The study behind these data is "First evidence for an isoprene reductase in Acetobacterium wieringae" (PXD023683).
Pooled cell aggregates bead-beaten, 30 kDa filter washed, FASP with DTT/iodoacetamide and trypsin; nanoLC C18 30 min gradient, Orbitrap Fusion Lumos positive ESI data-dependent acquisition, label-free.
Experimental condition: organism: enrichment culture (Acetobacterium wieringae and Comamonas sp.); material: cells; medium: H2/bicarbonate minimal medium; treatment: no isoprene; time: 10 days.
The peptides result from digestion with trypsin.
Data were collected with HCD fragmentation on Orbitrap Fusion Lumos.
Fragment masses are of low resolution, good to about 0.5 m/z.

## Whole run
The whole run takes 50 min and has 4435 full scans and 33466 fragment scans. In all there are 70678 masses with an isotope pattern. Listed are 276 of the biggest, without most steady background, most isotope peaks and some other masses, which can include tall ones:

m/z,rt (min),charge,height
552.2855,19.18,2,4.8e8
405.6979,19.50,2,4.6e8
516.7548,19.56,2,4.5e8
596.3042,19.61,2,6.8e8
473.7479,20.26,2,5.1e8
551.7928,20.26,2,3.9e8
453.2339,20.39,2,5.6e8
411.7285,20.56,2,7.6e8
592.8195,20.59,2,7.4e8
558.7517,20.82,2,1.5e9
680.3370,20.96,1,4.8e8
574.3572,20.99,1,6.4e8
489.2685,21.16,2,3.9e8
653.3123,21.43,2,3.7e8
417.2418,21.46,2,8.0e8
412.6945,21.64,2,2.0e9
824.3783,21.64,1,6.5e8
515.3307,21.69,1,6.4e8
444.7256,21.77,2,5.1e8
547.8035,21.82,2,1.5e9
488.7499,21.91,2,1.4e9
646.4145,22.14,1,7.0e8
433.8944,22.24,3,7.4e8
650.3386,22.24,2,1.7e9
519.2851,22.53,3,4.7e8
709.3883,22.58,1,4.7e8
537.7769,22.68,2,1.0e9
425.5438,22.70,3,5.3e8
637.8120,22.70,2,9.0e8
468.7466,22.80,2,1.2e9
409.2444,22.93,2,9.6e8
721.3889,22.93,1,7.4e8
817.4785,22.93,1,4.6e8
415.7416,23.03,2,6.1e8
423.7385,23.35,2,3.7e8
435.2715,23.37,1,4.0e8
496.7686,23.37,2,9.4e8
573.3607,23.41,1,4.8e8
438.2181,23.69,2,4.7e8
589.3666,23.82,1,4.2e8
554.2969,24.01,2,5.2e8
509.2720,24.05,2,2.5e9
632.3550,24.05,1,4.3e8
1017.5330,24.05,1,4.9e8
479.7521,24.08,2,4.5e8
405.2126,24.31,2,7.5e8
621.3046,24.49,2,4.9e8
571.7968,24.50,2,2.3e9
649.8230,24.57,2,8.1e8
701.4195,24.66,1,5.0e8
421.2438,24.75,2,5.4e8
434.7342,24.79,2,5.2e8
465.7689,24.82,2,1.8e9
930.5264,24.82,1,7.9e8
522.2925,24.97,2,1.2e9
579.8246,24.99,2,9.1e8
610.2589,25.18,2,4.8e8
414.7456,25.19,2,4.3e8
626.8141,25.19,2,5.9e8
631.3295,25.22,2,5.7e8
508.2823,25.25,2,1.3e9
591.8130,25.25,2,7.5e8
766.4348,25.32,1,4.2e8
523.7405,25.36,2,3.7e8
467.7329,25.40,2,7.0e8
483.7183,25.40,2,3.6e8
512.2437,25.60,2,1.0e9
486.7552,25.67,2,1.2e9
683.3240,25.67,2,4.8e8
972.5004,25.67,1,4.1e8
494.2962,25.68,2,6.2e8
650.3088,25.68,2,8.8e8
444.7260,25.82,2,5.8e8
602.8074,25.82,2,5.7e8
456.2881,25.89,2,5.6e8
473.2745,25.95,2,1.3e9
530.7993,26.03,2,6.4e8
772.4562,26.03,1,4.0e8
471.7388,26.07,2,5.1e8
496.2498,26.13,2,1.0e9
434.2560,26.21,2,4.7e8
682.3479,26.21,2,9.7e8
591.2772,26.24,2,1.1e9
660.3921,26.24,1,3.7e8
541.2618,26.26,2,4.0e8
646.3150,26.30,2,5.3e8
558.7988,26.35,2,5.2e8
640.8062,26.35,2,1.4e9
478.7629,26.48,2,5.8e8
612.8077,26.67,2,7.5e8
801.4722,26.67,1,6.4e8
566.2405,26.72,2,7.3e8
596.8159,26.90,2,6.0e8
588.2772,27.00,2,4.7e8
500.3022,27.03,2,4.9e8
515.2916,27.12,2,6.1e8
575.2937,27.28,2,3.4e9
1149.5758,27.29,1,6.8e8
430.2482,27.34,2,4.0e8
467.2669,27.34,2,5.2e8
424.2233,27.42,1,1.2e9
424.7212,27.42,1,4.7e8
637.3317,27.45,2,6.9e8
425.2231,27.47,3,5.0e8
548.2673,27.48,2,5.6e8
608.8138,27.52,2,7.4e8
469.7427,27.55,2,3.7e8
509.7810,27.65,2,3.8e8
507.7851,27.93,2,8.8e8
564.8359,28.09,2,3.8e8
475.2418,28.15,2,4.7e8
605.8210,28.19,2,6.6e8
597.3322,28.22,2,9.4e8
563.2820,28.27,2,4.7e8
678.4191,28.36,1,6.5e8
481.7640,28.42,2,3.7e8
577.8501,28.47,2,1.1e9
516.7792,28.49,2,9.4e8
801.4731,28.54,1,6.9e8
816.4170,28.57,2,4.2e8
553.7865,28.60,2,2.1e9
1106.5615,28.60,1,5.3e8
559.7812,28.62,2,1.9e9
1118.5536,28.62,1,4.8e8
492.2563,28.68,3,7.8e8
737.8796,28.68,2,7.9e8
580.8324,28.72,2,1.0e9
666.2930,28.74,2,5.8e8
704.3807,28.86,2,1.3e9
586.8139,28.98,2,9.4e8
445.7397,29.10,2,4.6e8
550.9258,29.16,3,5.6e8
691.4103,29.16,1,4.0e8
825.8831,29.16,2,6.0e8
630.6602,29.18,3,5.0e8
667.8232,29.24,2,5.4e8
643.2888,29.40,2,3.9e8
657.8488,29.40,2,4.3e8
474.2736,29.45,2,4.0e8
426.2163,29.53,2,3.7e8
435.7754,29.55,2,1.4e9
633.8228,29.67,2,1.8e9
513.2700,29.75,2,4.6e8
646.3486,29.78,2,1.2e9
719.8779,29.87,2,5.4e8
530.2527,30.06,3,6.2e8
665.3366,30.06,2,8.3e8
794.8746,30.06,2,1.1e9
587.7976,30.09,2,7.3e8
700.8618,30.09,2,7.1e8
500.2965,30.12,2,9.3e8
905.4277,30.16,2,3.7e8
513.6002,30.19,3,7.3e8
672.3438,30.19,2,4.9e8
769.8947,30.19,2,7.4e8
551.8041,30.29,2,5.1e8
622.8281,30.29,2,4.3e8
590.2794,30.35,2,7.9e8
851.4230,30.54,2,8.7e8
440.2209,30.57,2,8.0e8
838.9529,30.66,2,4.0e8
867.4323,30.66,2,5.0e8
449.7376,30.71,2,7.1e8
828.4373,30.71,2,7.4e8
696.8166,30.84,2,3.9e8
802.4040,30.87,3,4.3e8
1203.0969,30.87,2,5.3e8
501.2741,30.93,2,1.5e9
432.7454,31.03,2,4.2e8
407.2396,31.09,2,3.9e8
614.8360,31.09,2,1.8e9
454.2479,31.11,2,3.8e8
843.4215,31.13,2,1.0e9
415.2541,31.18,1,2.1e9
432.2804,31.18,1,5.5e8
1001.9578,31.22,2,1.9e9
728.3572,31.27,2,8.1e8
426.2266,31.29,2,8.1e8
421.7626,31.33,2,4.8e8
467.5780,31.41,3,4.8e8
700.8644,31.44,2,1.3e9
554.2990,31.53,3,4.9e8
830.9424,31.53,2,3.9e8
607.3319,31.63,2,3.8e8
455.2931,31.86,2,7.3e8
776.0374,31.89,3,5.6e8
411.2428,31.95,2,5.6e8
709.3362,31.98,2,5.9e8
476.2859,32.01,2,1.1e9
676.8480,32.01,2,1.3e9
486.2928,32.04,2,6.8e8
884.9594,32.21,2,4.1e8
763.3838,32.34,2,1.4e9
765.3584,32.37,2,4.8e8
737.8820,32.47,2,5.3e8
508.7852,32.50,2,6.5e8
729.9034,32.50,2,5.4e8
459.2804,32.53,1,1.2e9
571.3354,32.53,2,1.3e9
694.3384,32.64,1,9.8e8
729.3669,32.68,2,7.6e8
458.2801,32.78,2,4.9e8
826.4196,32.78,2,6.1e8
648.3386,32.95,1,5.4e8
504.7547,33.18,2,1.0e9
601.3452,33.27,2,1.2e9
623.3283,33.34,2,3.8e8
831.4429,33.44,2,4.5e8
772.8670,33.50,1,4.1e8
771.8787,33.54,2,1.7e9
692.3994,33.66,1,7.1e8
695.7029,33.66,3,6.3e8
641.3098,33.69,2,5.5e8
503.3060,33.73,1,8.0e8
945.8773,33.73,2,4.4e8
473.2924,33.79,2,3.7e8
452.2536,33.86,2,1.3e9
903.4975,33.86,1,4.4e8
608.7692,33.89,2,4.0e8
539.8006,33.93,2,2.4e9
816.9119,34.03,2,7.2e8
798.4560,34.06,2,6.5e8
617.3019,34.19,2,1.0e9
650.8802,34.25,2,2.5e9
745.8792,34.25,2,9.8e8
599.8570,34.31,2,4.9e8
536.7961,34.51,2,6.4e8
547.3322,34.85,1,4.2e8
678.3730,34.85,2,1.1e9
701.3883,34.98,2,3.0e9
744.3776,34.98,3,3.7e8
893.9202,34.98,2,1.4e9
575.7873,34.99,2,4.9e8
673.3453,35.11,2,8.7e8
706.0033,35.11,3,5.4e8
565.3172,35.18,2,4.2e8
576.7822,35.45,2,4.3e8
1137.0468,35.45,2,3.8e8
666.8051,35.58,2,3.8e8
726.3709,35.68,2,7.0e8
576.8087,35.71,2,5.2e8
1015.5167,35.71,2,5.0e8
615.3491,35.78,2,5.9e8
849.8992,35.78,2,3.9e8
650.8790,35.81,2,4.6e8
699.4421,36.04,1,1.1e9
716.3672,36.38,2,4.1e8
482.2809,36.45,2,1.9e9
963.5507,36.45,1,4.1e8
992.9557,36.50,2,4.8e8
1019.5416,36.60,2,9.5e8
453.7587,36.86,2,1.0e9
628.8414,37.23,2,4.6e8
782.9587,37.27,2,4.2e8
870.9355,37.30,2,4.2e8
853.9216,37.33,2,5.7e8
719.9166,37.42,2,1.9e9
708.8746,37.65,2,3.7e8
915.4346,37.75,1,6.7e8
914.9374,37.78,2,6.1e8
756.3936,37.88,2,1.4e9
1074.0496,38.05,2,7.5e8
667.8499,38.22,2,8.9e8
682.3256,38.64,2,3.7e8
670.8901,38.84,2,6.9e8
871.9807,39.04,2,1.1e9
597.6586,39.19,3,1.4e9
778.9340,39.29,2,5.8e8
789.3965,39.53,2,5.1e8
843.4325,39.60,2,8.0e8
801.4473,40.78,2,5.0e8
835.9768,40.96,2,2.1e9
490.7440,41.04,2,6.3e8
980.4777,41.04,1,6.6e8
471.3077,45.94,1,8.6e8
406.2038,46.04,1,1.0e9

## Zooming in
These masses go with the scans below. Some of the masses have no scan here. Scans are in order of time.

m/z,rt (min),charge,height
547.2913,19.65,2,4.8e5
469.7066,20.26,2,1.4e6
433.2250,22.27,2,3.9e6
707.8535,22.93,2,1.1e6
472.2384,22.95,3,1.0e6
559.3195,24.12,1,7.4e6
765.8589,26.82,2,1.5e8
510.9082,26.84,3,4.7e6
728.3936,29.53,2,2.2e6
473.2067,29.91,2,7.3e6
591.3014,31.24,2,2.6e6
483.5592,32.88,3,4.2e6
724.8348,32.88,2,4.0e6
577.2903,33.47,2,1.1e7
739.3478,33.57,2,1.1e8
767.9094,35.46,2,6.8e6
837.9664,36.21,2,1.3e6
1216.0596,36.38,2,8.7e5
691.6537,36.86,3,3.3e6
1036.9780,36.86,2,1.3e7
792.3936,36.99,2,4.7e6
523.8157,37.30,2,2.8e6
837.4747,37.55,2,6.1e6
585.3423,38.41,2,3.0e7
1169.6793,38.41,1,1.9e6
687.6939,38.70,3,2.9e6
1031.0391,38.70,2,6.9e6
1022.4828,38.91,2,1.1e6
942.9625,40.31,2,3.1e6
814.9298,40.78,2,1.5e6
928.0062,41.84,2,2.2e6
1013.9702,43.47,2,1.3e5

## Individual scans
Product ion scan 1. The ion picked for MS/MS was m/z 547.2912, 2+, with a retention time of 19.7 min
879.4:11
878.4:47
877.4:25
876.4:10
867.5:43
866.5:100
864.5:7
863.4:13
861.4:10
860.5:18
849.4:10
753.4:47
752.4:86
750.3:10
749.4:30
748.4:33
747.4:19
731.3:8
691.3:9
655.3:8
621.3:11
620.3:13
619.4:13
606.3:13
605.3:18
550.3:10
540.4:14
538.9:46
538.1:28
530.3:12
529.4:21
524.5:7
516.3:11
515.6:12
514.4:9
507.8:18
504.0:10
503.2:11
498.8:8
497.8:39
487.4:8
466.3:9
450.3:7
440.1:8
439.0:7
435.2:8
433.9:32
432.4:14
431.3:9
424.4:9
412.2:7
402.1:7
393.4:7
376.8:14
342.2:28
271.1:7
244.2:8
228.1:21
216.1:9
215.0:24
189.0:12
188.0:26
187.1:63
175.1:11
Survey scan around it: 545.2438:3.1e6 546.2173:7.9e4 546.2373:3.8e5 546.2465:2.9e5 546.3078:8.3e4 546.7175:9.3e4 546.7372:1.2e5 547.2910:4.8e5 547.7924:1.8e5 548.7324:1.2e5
Best candidate: VKNPDEHVR, 0.90
Labelled peaks: y1+ at 175.1 | y4+ at 540.4 | y4++ at 271.1 | y5+ at 655.3 | y6+ at 752.4 | y6++ at 376.8 | y7+ at 866.5 | y7++ at 433.9 | y8++ at 497.8 | b2+ at 228.1 | b3+ at 342.2 | y3-H2O+ at 393.4 | y7-NH3+ at 849.4 | y6+ isotope at 753.4 | y7+ isotope at 867.5

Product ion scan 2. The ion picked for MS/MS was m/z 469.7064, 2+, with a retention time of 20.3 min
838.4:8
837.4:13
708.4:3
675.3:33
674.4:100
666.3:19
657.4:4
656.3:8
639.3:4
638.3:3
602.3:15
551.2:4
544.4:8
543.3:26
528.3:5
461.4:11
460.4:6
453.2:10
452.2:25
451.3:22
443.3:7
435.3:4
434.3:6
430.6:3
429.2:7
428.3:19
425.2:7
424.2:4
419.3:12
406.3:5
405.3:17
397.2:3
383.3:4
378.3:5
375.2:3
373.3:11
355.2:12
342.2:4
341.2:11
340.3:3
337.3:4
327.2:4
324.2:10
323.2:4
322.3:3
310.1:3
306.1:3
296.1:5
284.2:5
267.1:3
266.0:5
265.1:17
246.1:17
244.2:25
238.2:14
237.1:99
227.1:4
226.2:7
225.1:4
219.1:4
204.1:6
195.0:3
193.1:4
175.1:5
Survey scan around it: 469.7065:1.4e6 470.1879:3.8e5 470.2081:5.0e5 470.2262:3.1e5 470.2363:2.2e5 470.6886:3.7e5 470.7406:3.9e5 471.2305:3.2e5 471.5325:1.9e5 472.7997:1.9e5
Best candidate: TYMDSHGK, 0.99
Labelled peaks: y2+ at 204.1 | y3+ at 341.2 | y4+ at 428.3 | y5+ at 543.3 | y6+ at 674.4 | y7+ at 837.4 | y7++ at 419.3 | b2+ at 265.1 | y3-H2O+ at 323.2 | y3-NH3+ at 324.2 | y6-H2O+ at 656.3 | a2+ at 237.1 | y4+ isotope at 429.2 | y5+ isotope at 544.4 | y6-H2O+ isotope at 657.4 | y6+ isotope at 675.3 | y7+ isotope at 838.4

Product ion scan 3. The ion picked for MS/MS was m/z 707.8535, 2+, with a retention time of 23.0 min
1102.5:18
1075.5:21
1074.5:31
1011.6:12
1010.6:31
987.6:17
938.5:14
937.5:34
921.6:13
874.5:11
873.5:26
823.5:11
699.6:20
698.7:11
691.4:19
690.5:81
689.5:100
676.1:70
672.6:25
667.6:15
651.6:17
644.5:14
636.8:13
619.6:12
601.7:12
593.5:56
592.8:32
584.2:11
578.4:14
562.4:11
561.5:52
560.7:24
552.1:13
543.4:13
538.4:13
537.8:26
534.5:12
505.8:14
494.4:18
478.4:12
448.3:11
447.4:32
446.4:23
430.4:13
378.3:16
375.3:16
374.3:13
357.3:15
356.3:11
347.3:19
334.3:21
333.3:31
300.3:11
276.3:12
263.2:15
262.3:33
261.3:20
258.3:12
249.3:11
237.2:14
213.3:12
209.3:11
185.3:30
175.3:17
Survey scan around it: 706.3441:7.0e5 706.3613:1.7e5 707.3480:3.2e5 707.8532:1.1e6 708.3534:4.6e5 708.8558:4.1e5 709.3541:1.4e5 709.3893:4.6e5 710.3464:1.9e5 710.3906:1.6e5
Best candidate: LVQHNDTLM[+15.9949]AEK, 0.99
Labelled peaks: y2+ at 276.3 | y3+ at 347.3 | y4+ at 494.4 | y7+ at 823.5 | y8+ at 937.5 | y9+ at 1074.5 | y11++ at 651.6 | b2+ at 213.3 | b4+ at 478.4 | b8+ at 921.6 | y2-H2O+ at 258.3 | b6-H2O+ at 689.5 | a2+ at 185.3 | y8+ isotope at 938.5 | y9+ isotope at 1075.5

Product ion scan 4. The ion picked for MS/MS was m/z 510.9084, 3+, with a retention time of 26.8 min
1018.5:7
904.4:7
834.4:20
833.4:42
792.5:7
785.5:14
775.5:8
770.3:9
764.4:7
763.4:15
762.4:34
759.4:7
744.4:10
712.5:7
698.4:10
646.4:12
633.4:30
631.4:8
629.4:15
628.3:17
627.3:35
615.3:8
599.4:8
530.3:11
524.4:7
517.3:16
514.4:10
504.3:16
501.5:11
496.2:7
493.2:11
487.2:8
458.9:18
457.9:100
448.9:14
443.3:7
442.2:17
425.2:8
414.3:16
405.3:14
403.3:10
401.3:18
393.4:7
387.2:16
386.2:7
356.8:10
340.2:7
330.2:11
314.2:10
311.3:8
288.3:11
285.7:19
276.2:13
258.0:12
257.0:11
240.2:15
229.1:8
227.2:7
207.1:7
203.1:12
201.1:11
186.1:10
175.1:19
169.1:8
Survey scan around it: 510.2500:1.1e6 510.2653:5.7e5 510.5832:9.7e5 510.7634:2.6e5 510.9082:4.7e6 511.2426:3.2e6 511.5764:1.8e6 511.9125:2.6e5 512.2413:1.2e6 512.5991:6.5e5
Best candidate: MAAPAAGGAVEEAEEK, 0.99
Labelled peaks: y2+ at 276.2 | y3+ at 405.3 | y7+ at 833.4 | y8+ at 904.4 | y10+ at 1018.5 | b2+ at 203.1 | b5+ at 442.2 | b8+ at 627.3 | b8++ at 314.2 | b9+ at 698.4 | y3-H2O+ at 387.2 | a2+ at 175.1 | a5+ at 414.3 | y7+ isotope at 834.4

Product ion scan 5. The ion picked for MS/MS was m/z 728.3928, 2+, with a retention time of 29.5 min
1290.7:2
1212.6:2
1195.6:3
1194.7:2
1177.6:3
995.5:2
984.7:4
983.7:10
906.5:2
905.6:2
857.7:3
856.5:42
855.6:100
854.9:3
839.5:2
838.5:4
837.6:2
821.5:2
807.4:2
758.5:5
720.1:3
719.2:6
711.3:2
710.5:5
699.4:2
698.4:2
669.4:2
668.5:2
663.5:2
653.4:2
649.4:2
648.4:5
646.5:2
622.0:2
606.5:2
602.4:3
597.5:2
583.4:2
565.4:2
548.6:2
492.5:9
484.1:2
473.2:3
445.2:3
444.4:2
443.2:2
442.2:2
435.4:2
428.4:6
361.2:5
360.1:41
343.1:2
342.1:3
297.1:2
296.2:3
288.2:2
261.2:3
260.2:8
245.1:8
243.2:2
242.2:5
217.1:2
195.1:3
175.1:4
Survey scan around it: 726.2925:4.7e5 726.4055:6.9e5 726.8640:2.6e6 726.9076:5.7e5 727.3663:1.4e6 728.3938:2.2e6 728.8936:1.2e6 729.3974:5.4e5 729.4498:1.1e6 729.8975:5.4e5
Best candidate: DEDLKPGVNTLVR, 0.95
Labelled peaks: y1+ at 175.1 | y5+ at 602.4 | y7+ at 758.5 | y8+ at 855.6 | y8++ at 428.4 | y9+ at 983.7 | y9++ at 492.5 | y11++ at 606.5 | b2+ at 245.1 | b3+ at 360.1 | b4+ at 473.2 | b6+ at 698.4 | y8-NH3+ at 838.5 | b3-H2O+ at 342.1 | b5-H2O+ at 583.4 | a2+ at 217.1 | a4+ at 445.2 | b3+ isotope at 361.2 | y8-NH3+ isotope at 839.5 | y8+ isotope at 856.5 | y9+ isotope at 984.7

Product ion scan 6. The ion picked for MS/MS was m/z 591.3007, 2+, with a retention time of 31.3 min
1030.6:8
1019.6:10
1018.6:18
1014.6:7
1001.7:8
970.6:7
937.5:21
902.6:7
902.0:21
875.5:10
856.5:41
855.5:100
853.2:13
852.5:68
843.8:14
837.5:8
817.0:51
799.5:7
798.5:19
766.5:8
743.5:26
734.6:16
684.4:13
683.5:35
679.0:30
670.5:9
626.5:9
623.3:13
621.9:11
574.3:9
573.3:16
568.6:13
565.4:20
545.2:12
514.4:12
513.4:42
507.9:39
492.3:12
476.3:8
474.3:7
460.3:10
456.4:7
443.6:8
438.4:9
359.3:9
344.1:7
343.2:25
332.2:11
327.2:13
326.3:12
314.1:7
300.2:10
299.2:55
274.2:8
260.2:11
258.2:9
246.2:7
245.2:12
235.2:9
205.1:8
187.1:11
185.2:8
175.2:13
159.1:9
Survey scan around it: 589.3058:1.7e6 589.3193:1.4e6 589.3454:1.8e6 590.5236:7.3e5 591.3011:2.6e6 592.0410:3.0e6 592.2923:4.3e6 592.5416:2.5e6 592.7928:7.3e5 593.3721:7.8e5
Best candidate: YYGDGIGIPAR, 0.99
Labelled peaks: y1+ at 175.2 | y2+ at 246.2 | y3+ at 343.2 | y4+ at 456.4 | y5+ at 513.4 | y6+ at 626.5 | y7+ at 683.5 | y8+ at 798.5 | y9+ at 855.5 | y10+ at 1018.6 | b2+ at 327.2 | y3-NH3+ at 326.3 | y4-H2O+ at 438.4 | y9-H2O+ at 837.5 | a2+ at 299.2 | y5+ isotope at 514.4 | y7+ isotope at 684.4 | y8+ isotope at 799.5 | y9+ isotope at 856.5 | y10+ isotope at 1019.6

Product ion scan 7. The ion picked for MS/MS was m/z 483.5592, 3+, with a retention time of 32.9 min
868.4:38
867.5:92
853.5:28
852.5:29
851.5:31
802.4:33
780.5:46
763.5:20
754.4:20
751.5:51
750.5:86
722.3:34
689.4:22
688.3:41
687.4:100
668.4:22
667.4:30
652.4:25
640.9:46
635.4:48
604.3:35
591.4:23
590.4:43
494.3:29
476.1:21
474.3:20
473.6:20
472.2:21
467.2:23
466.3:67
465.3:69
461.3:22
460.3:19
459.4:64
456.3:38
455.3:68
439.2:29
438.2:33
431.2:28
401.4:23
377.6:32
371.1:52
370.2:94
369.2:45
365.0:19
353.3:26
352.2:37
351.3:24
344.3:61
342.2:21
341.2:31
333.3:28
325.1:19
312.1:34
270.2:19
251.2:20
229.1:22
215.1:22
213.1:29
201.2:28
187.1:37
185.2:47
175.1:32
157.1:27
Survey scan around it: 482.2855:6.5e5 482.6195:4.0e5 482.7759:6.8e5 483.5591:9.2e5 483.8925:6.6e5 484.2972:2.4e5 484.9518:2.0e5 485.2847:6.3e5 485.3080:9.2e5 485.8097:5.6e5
Best candidate: TGPDYIDPMFHR, 0.98
Labelled peaks: y1+ at 175.1 | y2+ at 312.1 | y3+ at 459.4 | y4+ at 590.4 | y5+ at 687.4 | y6+ at 802.4 | y10+++ at 431.2 | y1-H2O+ or y2++ at 157.1 | y3+ isotope at 460.3 | y5+ isotope at 688.3

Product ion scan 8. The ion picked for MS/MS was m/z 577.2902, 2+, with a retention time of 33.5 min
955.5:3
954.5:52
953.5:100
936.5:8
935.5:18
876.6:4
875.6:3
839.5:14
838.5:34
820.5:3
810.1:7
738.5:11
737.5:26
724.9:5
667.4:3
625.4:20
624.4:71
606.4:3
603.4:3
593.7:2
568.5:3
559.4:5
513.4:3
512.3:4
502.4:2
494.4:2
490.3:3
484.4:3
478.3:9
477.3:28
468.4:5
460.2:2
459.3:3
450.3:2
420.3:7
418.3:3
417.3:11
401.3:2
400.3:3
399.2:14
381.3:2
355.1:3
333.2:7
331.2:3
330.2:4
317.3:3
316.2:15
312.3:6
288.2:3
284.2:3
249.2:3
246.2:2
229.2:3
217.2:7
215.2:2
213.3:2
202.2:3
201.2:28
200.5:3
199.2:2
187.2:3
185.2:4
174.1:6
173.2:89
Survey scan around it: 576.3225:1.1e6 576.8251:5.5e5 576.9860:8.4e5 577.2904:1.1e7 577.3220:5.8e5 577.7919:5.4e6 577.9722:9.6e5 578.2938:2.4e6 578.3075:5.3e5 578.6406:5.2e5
Best candidate: SLDTIFGSGEK, 0.99
Labelled peaks: y3+ at 333.2 | y4+ at 420.3 | y5+ at 477.3 | y6+ at 624.4 | y7+ at 737.5 | y8+ at 838.5 | y9+ at 953.5 | b2+ at 201.2 | b3+ at 316.2 | b4+ at 417.3 | y5-H2O+ at 459.3 | y6-H2O+ at 606.4 | y8-H2O+ at 820.5 | y9-H2O+ at 935.5 | b4-H2O+ at 399.2 | b5-H2O+ at 512.3 | a2+ at 173.2 | a3+ at 288.2 | a5+ at 502.4 | b4-H2O+ isotope at 400.3 | b4+ isotope at 418.3 | y5+ isotope at 478.3 | y6+ isotope at 625.4 | y7+ isotope at 738.5 | y8+ isotope at 839.5 | y9+ isotope at 954.5

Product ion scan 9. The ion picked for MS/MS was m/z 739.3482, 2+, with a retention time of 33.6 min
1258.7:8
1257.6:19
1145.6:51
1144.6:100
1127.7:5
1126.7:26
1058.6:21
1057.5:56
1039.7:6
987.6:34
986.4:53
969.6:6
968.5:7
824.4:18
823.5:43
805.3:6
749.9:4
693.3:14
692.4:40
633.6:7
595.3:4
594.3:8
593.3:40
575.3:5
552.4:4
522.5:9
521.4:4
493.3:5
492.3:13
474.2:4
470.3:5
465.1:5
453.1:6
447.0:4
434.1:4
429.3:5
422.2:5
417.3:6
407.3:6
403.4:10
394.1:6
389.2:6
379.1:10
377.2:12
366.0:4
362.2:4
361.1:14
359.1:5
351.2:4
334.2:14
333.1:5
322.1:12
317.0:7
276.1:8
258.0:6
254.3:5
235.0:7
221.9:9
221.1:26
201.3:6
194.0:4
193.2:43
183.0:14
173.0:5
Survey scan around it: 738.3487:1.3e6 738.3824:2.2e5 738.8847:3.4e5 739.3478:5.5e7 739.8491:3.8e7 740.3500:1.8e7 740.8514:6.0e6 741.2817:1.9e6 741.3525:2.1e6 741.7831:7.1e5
Best candidate: GYLSAYMVTDTEK, 0.99
Labelled peaks: y2+ at 276.1 | y3+ at 377.2 | y5+ at 593.3 | y6+ at 692.4 | y7+ at 823.5 | y8+ at 986.4 | y9+ at 1057.5 | y10+ at 1144.6 | y11+ at 1257.6 | b2+ at 221.1 | b3+ at 334.2 | y3-H2O+ at 359.1 | y5-H2O+ at 575.3 | y7-H2O+ at 805.3 | y7-H2O++ at 403.4 | a2+ at 193.2 | y4+ or b5+ at 492.3 | y5+ isotope at 594.3 | y6+ isotope at 693.3 | y7+ isotope at 824.4 | y8+ isotope at 987.6 | y9+ isotope at 1058.6 | y10+ isotope at 1145.6 | y11+ isotope at 1258.7

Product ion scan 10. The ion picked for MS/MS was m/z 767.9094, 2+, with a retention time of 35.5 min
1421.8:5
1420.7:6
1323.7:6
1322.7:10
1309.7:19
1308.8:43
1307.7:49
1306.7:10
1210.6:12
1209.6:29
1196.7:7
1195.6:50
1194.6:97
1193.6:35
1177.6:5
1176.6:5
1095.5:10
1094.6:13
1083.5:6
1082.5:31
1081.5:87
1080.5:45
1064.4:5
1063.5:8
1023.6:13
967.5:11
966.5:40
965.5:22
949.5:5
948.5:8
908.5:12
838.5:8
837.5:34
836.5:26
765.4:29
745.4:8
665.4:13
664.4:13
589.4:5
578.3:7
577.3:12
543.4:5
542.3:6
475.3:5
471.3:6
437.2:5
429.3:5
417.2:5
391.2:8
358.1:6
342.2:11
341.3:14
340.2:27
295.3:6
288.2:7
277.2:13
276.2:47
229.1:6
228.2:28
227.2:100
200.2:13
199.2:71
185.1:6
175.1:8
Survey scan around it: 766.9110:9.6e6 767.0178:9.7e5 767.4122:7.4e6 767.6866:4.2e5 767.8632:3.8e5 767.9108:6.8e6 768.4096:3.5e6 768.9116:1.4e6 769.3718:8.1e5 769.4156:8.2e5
Best candidate: ILVDADYSQIELR, 0.99
Labelled peaks: y1+ at 175.1 | y2+ at 288.2 | y3+ at 417.2 | y6+ at 745.4 | y7+ at 908.5 | y8+ at 1023.6 | y9+ at 1094.6 | y10+ at 1209.6 | b2+ at 227.2 | a2+ at 199.2 | y9+ isotope at 1095.5 | y10+ isotope at 1210.6

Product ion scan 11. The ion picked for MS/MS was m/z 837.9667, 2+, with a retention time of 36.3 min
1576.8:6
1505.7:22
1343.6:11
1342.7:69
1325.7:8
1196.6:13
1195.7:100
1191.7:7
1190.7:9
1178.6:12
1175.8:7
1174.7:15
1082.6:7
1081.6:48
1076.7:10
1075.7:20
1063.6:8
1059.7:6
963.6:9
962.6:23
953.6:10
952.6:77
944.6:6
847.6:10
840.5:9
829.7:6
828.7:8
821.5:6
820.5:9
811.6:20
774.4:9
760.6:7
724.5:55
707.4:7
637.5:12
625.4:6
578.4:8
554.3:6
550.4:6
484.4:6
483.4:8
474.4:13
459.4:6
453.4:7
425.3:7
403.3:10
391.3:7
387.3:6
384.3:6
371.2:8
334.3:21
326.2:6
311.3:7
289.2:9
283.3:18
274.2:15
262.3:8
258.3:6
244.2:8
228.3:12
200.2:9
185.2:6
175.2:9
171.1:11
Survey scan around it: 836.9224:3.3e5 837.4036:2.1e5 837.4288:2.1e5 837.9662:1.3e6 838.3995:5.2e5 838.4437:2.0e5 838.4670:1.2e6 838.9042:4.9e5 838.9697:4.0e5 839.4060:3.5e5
Best candidate: NLSSVVLN[+0.9840]SGLTTIGAK, 0.90
Labelled peaks: y8+ at 760.6 | y9+ at 847.6 | y10+ at 962.6 | y11+ at 1075.7 | y12+ at 1174.7 | y13++ at 637.5 | y15++ at 724.5 | b2+ at 228.3 | y3-NH3+ at 258.3 | y4-NH3+ at 371.2 | b4-H2O+ at 384.3 | b5-H2O+ at 483.4 | b8-NH3+ at 811.6 | a2+ or y2-H2O+ at 200.2 | y10+ isotope at 963.6 | y11+ isotope at 1076.7 | y12+ isotope at 1175.8

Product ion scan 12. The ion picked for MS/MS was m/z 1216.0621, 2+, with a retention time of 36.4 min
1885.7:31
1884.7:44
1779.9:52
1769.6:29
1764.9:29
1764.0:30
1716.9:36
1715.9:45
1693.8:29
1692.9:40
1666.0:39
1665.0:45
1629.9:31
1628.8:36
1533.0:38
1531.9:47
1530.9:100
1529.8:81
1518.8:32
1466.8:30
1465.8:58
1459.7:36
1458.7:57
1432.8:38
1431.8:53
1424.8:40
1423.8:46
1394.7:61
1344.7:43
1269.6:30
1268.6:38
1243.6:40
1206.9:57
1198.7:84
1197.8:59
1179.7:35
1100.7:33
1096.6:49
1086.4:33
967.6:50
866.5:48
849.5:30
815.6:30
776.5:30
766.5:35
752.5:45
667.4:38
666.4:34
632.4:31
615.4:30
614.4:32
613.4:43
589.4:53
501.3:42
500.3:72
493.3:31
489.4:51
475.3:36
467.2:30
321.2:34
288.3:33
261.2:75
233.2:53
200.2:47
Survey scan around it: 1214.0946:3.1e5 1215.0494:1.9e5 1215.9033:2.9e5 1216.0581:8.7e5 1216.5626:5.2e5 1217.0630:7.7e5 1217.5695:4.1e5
Best candidate: FLLDYSYANTM[+15.9949]ETNYNNTLK, 0.99
Labelled peaks: y4+ at 475.3 | y5+ at 589.4 | y6+ at 752.5 | y7+ at 866.5 | y8+ at 967.6 | y9+ at 1096.6 | y10+ at 1243.6 | y11+ at 1344.7 | y12+ at 1458.7 | y13+ at 1529.8 | y14+ at 1692.9 | y15+ at 1779.9 | b2+ at 261.2 | b4+ at 489.4 | y7-NH3+ at 849.5 | a2+ at 233.2 | precursor-H2O++ at 1206.9 | y12+ isotope at 1459.7 | y14+ isotope at 1693.8

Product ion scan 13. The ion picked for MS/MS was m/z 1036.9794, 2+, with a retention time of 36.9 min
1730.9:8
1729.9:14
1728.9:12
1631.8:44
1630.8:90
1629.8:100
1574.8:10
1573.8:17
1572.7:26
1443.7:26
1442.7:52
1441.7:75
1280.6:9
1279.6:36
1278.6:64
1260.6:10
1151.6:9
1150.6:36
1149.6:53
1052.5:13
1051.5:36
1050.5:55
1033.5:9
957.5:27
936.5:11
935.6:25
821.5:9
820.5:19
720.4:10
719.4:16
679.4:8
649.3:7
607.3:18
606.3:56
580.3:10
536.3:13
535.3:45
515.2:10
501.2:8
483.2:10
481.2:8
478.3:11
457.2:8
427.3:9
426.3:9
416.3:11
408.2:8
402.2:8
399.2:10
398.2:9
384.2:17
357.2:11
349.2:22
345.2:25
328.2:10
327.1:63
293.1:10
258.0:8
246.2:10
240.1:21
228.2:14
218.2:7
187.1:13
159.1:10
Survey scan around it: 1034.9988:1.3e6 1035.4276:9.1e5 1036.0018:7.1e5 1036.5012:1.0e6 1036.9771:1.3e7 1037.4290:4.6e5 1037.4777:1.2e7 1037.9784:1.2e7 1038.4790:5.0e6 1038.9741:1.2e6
Best candidate: VSASVGMYEVDDTIAGEMAK, 0.99
Labelled peaks: y2+ at 218.2 | y3+ at 349.2 | y4+ at 478.3 | y5+ at 535.3 | y6+ at 606.3 | y7+ at 719.4 | y8+ at 820.5 | y9+ at 935.6 | y10+ at 1050.5 | y11+ at 1149.6 | y12+ at 1278.6 | y13+ at 1441.7 | y14+ at 1572.7 | y15+ at 1629.8 | y16+ at 1728.9 | b2+ at 187.1 | b3+ at 258.0 | b4+ at 345.2 | b6+ at 501.2 | y10-NH3+ at 1033.5 | y12-H2O+ at 1260.6 | b3-H2O+ at 240.1 | b4-H2O+ at 327.1 | b5-H2O+ at 426.3 | b6-H2O+ at 483.2 | a2+ at 159.1 | a5+ at 416.3 | y5+ isotope at 536.3 | y6+ isotope at 607.3 | y7+ isotope at 720.4 | y8+ isotope at 821.5 | y9+ isotope at 936.5 | y10+ isotope at 1051.5 | y11+ isotope at 1150.6 | y12+ isotope at 1279.6 | y13+ isotope at 1442.7 | y14+ isotope at 1573.8 | y15+ isotope at 1630.8 | y16+ isotope at 1729.9

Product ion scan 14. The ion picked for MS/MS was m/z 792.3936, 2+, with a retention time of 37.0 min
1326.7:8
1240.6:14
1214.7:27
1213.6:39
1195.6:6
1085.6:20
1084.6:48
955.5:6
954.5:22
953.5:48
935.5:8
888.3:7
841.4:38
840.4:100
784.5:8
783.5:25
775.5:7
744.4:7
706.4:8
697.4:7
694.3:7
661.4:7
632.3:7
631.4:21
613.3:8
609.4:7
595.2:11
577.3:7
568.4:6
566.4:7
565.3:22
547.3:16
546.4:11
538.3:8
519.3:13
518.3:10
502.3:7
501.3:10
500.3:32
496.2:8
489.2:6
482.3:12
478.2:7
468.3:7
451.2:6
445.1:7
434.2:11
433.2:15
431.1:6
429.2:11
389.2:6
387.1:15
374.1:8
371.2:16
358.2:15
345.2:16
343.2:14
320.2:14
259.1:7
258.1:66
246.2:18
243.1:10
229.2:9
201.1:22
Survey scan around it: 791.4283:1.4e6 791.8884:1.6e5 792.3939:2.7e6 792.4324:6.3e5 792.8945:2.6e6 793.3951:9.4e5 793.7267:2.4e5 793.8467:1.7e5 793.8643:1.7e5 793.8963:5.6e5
Best candidate: AADIEMIGSMGYVVK, 0.99
Labelled peaks: y2+ at 246.2 | y3+ at 345.2 | y5+ at 565.3 | y8+ at 840.4 | y9+ at 953.5 | y10+ at 1084.6 | y11+ at 1213.6 | y12+ at 1326.7 | b3+ at 258.1 | b4+ at 371.2 | b5+ at 500.3 | b6+ at 631.4 | b7+ at 744.4 | b9+ at 888.3 | y2-NH3+ at 229.2 | y5-H2O+ at 547.3 | y9-H2O+ at 935.5 | y9-H2O++ at 468.3 | y11-H2O+ at 1195.6 | b5-H2O+ at 482.3 | b6-H2O+ at 613.3 | a4+ at 343.2 | b5+ isotope at 501.3 | y5+ isotope at 566.4 | b6+ isotope at 632.3 | y8+ isotope at 841.4 | y9+ isotope at 954.5 | y10+ isotope at 1085.6 | y11+ isotope at 1214.7

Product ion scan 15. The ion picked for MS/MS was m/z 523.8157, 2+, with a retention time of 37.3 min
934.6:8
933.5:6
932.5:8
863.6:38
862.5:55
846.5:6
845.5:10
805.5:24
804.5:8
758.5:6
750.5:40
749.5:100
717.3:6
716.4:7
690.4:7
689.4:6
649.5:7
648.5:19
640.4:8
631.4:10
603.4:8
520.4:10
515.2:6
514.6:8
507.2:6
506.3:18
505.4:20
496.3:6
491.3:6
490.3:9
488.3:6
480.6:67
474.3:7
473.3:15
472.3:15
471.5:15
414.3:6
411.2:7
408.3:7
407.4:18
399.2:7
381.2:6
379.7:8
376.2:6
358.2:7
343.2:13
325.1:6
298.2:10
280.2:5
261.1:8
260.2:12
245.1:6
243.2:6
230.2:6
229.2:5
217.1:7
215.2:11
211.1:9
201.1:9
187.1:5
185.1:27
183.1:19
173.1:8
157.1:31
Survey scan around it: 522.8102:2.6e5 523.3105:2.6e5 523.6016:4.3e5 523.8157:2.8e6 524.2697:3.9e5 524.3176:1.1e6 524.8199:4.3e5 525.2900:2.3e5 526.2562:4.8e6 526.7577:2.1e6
Best candidate: SPITQIFLK, 0.99
Labelled peaks: y2+ at 260.2 | y3+ at 407.4 | y4+ at 520.4 | y5+ at 648.5 | y6+ at 749.5 | y7+ at 862.5 | y8++ at 480.6 | b2+ at 185.1 | b3+ at 298.2 | b4+ at 399.2 | b6+ at 640.4 | y2-NH3+ at 243.2 | y5-NH3+ at 631.4 | y7-NH3+ at 845.5 | y8-H2O++ at 471.5 | b3-H2O+ at 280.2 | b4-H2O+ at 381.2 | a2+ at 157.1 | y3+ isotope at 408.3 | y5+ isotope at 649.5 | y6+ isotope at 750.5 | y7-NH3+ isotope at 846.5 | y7+ isotope at 863.6

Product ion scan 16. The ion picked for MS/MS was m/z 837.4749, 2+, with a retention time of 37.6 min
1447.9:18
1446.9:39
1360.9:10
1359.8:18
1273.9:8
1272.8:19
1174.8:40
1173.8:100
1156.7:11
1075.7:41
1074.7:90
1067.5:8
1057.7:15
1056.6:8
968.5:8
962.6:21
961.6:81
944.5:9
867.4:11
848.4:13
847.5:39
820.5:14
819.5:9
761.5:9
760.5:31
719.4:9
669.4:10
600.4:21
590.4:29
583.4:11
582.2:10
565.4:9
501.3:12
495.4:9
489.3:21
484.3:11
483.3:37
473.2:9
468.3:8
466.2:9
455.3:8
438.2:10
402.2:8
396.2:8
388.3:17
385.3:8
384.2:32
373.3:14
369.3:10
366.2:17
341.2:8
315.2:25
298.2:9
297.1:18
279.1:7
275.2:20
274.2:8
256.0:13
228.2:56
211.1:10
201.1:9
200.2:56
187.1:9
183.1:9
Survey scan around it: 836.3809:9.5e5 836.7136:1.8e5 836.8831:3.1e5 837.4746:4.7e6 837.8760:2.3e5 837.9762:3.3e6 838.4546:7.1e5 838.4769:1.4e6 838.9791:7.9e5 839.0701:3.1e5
Compared with scan 11, the neutral mass is about 0.98 Da lighter. The peaks in common include that scan's b2+, y8+ and y9+.
Best candidate: NLSSVVLNSGLTTIGAK, 0.99
Labelled peaks: y3+ at 275.2 | y4+ at 388.3 | y5+ at 489.3 | y6+ at 590.4 | y8+ at 760.5 | y9+ at 847.5 | y10+ at 961.6 | y11+ at 1074.7 | y12+ at 1173.8 | y13+ at 1272.8 | y14+ at 1359.8 | y15+ at 1446.9 | b2+ at 228.2 | b3+ at 315.2 | b4+ at 402.2 | b5+ at 501.3 | b6+ at 600.4 | y10-NH3+ at 944.5 | y11-NH3+ at 1057.7 | b2-NH3+ at 211.1 | b3-H2O+ at 297.1 | b4-H2O+ at 384.2 | b5-H2O+ at 483.3 | b6-NH3+ at 583.4 | b11-NH3+ at 1067.5 | a2+ at 200.2 | y8+ isotope at 761.5 | y9+ isotope at 848.4 | y10+ isotope at 962.6 | y11+ isotope at 1075.7 | y12+ isotope at 1174.8 | y13+ isotope at 1273.9 | y14+ isotope at 1360.9 | y15+ isotope at 1447.9

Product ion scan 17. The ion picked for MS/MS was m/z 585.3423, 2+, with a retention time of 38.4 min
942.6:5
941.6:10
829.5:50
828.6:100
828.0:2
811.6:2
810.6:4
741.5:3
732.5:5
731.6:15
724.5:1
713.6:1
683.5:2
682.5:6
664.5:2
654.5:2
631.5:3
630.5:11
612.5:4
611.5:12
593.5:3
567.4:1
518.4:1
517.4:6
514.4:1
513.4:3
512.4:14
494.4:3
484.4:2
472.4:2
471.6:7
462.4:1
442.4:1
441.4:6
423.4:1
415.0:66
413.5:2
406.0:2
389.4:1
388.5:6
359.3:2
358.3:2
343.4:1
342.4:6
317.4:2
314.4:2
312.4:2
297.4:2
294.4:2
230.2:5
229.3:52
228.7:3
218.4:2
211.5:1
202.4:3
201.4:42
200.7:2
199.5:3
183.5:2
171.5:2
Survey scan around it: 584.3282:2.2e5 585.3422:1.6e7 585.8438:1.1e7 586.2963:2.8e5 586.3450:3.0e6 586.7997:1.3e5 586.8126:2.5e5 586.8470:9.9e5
Best candidate: DLLPTLEAVAK, 0.99
Labelled peaks: y2+ at 218.4 | y3+ at 317.4 | y4+ at 388.5 | y5+ at 517.4 | y6+ at 630.5 | y7+ at 731.6 | y8+ at 828.6 | y8++ at 415.0 | y9+ at 941.6 | y9++ at 471.6 | b2+ at 229.3 | b3+ at 342.4 | y8-H2O+ at 810.6 | a2+ at 201.4 | a5+ at 512.4 | y4+ isotope at 389.4 | y5+ isotope at 518.4 | y6+ isotope at 631.5 | y7+ isotope at 732.5 | y8+ isotope at 829.5 | y9+ isotope at 942.6

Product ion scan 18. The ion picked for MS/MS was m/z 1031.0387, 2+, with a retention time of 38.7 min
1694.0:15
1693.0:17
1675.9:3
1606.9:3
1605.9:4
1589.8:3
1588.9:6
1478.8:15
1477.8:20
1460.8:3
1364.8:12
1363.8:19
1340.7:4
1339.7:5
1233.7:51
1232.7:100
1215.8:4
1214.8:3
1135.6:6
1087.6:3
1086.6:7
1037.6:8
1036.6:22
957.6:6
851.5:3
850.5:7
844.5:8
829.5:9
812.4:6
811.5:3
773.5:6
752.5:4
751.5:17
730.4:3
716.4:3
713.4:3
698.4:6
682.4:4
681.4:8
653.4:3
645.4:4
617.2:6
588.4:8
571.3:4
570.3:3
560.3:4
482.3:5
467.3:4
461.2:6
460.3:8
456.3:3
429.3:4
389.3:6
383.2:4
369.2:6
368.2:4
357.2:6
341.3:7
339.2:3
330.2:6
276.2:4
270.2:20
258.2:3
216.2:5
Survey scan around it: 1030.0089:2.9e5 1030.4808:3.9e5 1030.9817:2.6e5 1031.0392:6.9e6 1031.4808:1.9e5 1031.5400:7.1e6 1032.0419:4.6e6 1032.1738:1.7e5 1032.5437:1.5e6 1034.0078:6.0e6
Best candidate: LGVVSQNMPVGEVYQALEK, 0.99
Labelled peaks: y2+ at 276.2 | y3+ at 389.3 | y4+ at 460.3 | y5+ at 588.4 | y6+ at 751.5 | y7+ at 850.5 | y9+ at 1036.6 | y10+ at 1135.6 | y11+ at 1232.7 | y12+ at 1363.8 | y13+ at 1477.8 | y14+ at 1605.9 | y15+ at 1693.0 | b3+ at 270.2 | b4+ at 369.2 | b5+ at 456.3 | b7+ at 698.4 | b8+ at 829.5 | y2-H2O+ at 258.2 | y5-H2O+ at 570.3 | y5-NH3+ at 571.3 | y11-H2O+ at 1214.8 | y11-NH3+ at 1215.8 | y13-NH3+ at 1460.8 | y14-NH3+ at 1588.9 | y15-NH3+ at 1675.9 | b7-NH3+ at 681.4 | b8-H2O+ at 811.5 | b8-NH3+ at 812.4 | a4+ at 341.3 | y6+ isotope at 752.5 | y7+ isotope at 851.5 | y9+ isotope at 1037.6 | y11+ isotope at 1233.7 | y12+ isotope at 1364.8 | y13+ isotope at 1478.8 | y14-NH3+ isotope at 1589.8 | y14+ isotope at 1606.9 | y15+ isotope at 1694.0

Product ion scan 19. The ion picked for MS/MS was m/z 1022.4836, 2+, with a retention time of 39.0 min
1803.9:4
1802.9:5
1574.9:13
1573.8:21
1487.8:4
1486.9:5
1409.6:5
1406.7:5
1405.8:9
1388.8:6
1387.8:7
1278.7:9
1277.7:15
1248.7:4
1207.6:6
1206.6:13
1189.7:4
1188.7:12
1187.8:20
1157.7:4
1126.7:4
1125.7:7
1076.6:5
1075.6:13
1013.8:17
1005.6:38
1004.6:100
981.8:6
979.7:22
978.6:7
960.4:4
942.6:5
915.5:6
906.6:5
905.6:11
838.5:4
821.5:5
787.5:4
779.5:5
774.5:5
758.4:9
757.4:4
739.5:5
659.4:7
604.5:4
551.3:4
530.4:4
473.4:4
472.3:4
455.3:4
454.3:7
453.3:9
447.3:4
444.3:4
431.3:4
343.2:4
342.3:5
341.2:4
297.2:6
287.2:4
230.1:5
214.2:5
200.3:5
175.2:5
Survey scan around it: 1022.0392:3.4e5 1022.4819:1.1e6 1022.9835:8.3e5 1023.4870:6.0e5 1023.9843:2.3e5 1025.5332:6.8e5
Best candidate: QIGGDPAQAMAVMDEVAQGR, 0.99
Labelled peaks: y1+ at 175.2 | y4+ at 431.3 | y5+ at 530.4 | y6+ at 659.4 | y7+ at 774.5 | y8+ at 905.6 | y9+ at 1004.6 | y10+ at 1075.6 | y11+ at 1206.6 | y12+ at 1277.7 | y13+ at 1405.8 | y15+ at 1573.8 | y15++ at 787.5 | y18+ at 1802.9 | b9+ at 838.5 | y3-H2O+ at 342.3 | y7-NH3+ at 757.4 | y13-H2O+ at 1387.8 | b5-H2O+ at 453.3 | b6-NH3+ at 551.3 | b9-NH3+ at 821.5 | a8+ at 739.5 | precursor-H2O++ at 1013.8 | y8+ isotope at 906.6 | y9+ isotope at 1005.6 | y10+ isotope at 1076.6 | y11+ isotope at 1207.6 | y12+ isotope at 1278.7 | y13-H2O+ isotope at 1388.8 | y13+ isotope at 1406.7 | y15+ isotope at 1574.9 | y18+ isotope at 1803.9

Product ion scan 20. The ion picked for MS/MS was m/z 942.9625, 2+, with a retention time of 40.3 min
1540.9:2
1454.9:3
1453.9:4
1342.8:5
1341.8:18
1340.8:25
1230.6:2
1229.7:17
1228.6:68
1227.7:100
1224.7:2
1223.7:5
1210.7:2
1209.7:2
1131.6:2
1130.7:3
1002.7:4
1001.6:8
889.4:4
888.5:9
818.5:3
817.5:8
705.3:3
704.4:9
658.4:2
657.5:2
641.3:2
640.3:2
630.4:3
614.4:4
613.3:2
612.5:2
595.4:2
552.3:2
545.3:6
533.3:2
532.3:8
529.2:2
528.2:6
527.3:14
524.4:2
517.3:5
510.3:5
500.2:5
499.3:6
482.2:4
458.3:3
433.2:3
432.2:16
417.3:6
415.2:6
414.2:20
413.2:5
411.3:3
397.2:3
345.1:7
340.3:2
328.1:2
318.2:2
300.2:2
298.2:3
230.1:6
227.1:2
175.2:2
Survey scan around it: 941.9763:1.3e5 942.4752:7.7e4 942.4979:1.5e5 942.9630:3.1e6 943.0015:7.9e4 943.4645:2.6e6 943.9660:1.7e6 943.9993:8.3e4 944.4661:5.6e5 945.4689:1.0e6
Best candidate: NDDSILPELAIGDDLER, 0.99
Labelled peaks: y1+ at 175.2 | y3+ at 417.3 | y4+ at 532.3 | y6+ at 704.4 | y7+ at 817.5 | y8+ at 888.5 | y9+ at 1001.6 | y10+ at 1130.7 | y11+ at 1227.7 | y11++ at 614.4 | y12+ at 1340.8 | y13+ at 1453.9 | y14+ at 1540.9 | b2+ at 230.1 | b3+ at 345.1 | b4+ at 432.2 | b5+ at 545.3 | b6+ at 658.4 | y11-H2O+ at 1209.7 | b3-NH3+ at 328.1 | b4-H2O+ at 414.2 | b5-H2O+ at 527.3 | b6-H2O+ at 640.3 | b6-NH3+ at 641.3 | a5+ at 517.3 | b4+ isotope at 433.2 | y4+ isotope at 533.3 | y6+ isotope at 705.3 | y7+ isotope at 818.5 | y8+ isotope at 889.4 | y9+ isotope at 1002.7 | y10+ isotope at 1131.6 | y11+ isotope at 1228.6 | y12+ isotope at 1341.8 | y13+ isotope at 1454.9

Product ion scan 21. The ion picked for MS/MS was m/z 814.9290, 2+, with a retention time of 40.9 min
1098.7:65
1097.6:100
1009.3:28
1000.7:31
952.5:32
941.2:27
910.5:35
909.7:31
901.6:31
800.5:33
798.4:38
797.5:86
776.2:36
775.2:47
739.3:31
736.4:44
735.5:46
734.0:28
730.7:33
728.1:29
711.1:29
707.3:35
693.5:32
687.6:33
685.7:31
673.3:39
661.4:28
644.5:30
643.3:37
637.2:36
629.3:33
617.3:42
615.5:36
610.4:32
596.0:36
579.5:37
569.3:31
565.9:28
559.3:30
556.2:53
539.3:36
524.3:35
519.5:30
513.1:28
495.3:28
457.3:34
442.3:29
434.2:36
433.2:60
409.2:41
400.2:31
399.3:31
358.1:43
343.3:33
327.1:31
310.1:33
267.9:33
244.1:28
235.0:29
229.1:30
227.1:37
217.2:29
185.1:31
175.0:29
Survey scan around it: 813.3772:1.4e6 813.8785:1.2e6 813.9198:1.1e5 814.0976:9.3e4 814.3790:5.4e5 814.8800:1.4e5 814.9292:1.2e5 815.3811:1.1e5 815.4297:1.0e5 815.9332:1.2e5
Best candidate: unknown

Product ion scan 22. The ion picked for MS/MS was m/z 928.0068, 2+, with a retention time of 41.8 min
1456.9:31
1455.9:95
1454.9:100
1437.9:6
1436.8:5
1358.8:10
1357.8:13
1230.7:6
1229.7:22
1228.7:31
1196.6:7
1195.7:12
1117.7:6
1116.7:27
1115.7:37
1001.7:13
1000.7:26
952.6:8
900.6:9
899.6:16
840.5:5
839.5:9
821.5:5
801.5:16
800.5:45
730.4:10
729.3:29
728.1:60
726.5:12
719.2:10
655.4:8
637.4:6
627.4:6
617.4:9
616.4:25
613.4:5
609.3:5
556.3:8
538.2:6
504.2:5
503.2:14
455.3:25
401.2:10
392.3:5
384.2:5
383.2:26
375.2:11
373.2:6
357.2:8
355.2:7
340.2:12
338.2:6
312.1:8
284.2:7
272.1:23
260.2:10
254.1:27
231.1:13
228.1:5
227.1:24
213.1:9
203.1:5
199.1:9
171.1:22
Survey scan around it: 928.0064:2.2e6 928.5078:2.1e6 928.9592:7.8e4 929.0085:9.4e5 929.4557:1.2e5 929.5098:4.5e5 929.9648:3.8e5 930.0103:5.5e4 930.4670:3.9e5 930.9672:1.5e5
Best candidate: VATEPELDTVALLQDLK, 0.99
Labelled peaks: y2+ at 260.2 | y3+ at 375.2 | y4+ at 503.2 | y5+ at 616.4 | y7+ at 800.5 | y8+ at 899.6 | y9+ at 1000.7 | y10+ at 1115.7 | y11+ at 1228.7 | y12+ at 1357.8 | y13+ at 1454.9 | y13++ at 728.1 | b2+ at 171.1 | b3+ at 272.1 | b4+ at 401.2 | b6+ at 627.4 | y3-H2O+ at 357.2 | y13-H2O+ at 1436.8 | y13-NH3+ at 1437.9 | y13-H2O++ at 719.2 | b3-H2O+ at 254.1 | b4-H2O+ at 383.2 | b6-H2O+ at 609.3 | a4+ at 373.2 | y4+ isotope at 504.2 | y5+ isotope at 617.4 | y7+ isotope at 801.5 | y8+ isotope at 900.6 | y9+ isotope at 1001.7 | y10+ isotope at 1116.7 | y11+ isotope at 1229.7 | y12+ isotope at 1358.8 | y13+ isotope at 1455.9

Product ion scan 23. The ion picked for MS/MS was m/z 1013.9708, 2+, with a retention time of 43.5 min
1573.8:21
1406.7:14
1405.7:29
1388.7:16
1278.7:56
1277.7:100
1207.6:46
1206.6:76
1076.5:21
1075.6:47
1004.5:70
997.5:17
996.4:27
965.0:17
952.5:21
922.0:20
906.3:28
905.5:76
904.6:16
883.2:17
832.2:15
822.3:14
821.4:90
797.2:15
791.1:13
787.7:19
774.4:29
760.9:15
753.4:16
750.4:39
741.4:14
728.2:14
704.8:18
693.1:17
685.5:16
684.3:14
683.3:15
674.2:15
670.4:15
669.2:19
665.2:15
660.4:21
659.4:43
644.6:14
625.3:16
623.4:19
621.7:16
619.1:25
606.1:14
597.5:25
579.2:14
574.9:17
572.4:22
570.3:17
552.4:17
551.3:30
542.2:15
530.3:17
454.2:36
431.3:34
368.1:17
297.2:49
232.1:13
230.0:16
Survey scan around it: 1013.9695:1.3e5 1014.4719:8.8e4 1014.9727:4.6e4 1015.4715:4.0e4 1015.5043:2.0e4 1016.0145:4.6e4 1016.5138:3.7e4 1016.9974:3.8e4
Relative to scan 19, the neutral mass is about 17.03 Da lighter. The peaks in common include scan 19's y8+, y9+, y10+, y11+, y12+, y13+, y15+ and y15++. Shifted by that mass: scan 19's b9+ to 821.4.
Best candidate: [-17.0265]-QIGGDPAQAMAVMDEVAQGR, 0.99
Labelled peaks: y2+ at 232.1 | y4+ at 431.3 | y5+ at 530.3 | y6+ at 659.4 | y7+ at 774.4 | y8+ at 905.5 | y9+ at 1004.5 | y10+ at 1075.6 | y11+ at 1206.6 | y12+ at 1277.7 | y13+ at 1405.7 | y15+ at 1573.8 | y15++ at 787.7 | b5+ at 454.2 | b6+ at 551.3 | b8+ at 750.4 | b9+ at 821.4 | b10+ at 952.5 | y13-NH3+ at 1388.7 | y6+ isotope at 660.4 | b9+ isotope at 822.3 | y8+ isotope at 906.3 | y10+ isotope at 1076.5 | y11+ isotope at 1207.6 | y12+ isotope at 1278.7 | y13+ isotope at 1406.7

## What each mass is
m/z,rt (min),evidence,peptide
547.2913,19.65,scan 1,VKNPDEHVR
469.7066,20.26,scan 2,TYMDSHGK
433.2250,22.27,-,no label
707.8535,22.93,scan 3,LVQHNDTLM[+15.9949]AEK
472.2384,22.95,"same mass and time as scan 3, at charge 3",LVQHNDTLM[+15.9949]AEK
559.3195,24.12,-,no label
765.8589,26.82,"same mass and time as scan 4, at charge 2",MAAPAAGGAVEEAEEK
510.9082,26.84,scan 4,MAAPAAGGAVEEAEEK
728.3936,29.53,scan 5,DEDLKPGVNTLVR
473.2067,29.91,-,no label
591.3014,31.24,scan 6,YYGDGIGIPAR
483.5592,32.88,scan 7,TGPDYIDPMFHR
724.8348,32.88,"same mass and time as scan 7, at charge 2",TGPDYIDPMFHR
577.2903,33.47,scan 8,SLDTIFGSGEK
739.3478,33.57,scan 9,GYLSAYMVTDTEK
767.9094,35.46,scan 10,ILVDADYSQIELR
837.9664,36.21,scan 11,NLSSVVLN[+0.9840]SGLTTIGAK
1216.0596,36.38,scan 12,FLLDYSYANTM[+15.9949]ETNYNNTLK
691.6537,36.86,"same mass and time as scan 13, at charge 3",VSASVGMYEVDDTIAGEMAK
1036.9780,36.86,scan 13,VSASVGMYEVDDTIAGEMAK
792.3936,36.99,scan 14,AADIEMIGSMGYVVK
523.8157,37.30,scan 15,SPITQIFLK
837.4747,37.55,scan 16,NLSSVVLNSGLTTIGAK
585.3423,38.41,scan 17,DLLPTLEAVAK
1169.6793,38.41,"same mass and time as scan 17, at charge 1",DLLPTLEAVAK
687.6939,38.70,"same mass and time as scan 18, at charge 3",LGVVSQNMPVGEVYQALEK
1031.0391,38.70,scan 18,LGVVSQNMPVGEVYQALEK
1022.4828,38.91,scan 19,QIGGDPAQAMAVMDEVAQGR
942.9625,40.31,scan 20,NDDSILPELAIGDDLER
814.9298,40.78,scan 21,no label
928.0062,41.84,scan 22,VATEPELDTVALLQDLK
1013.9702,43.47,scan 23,[-17.0265]-QIGGDPAQAMAVMDEVAQGR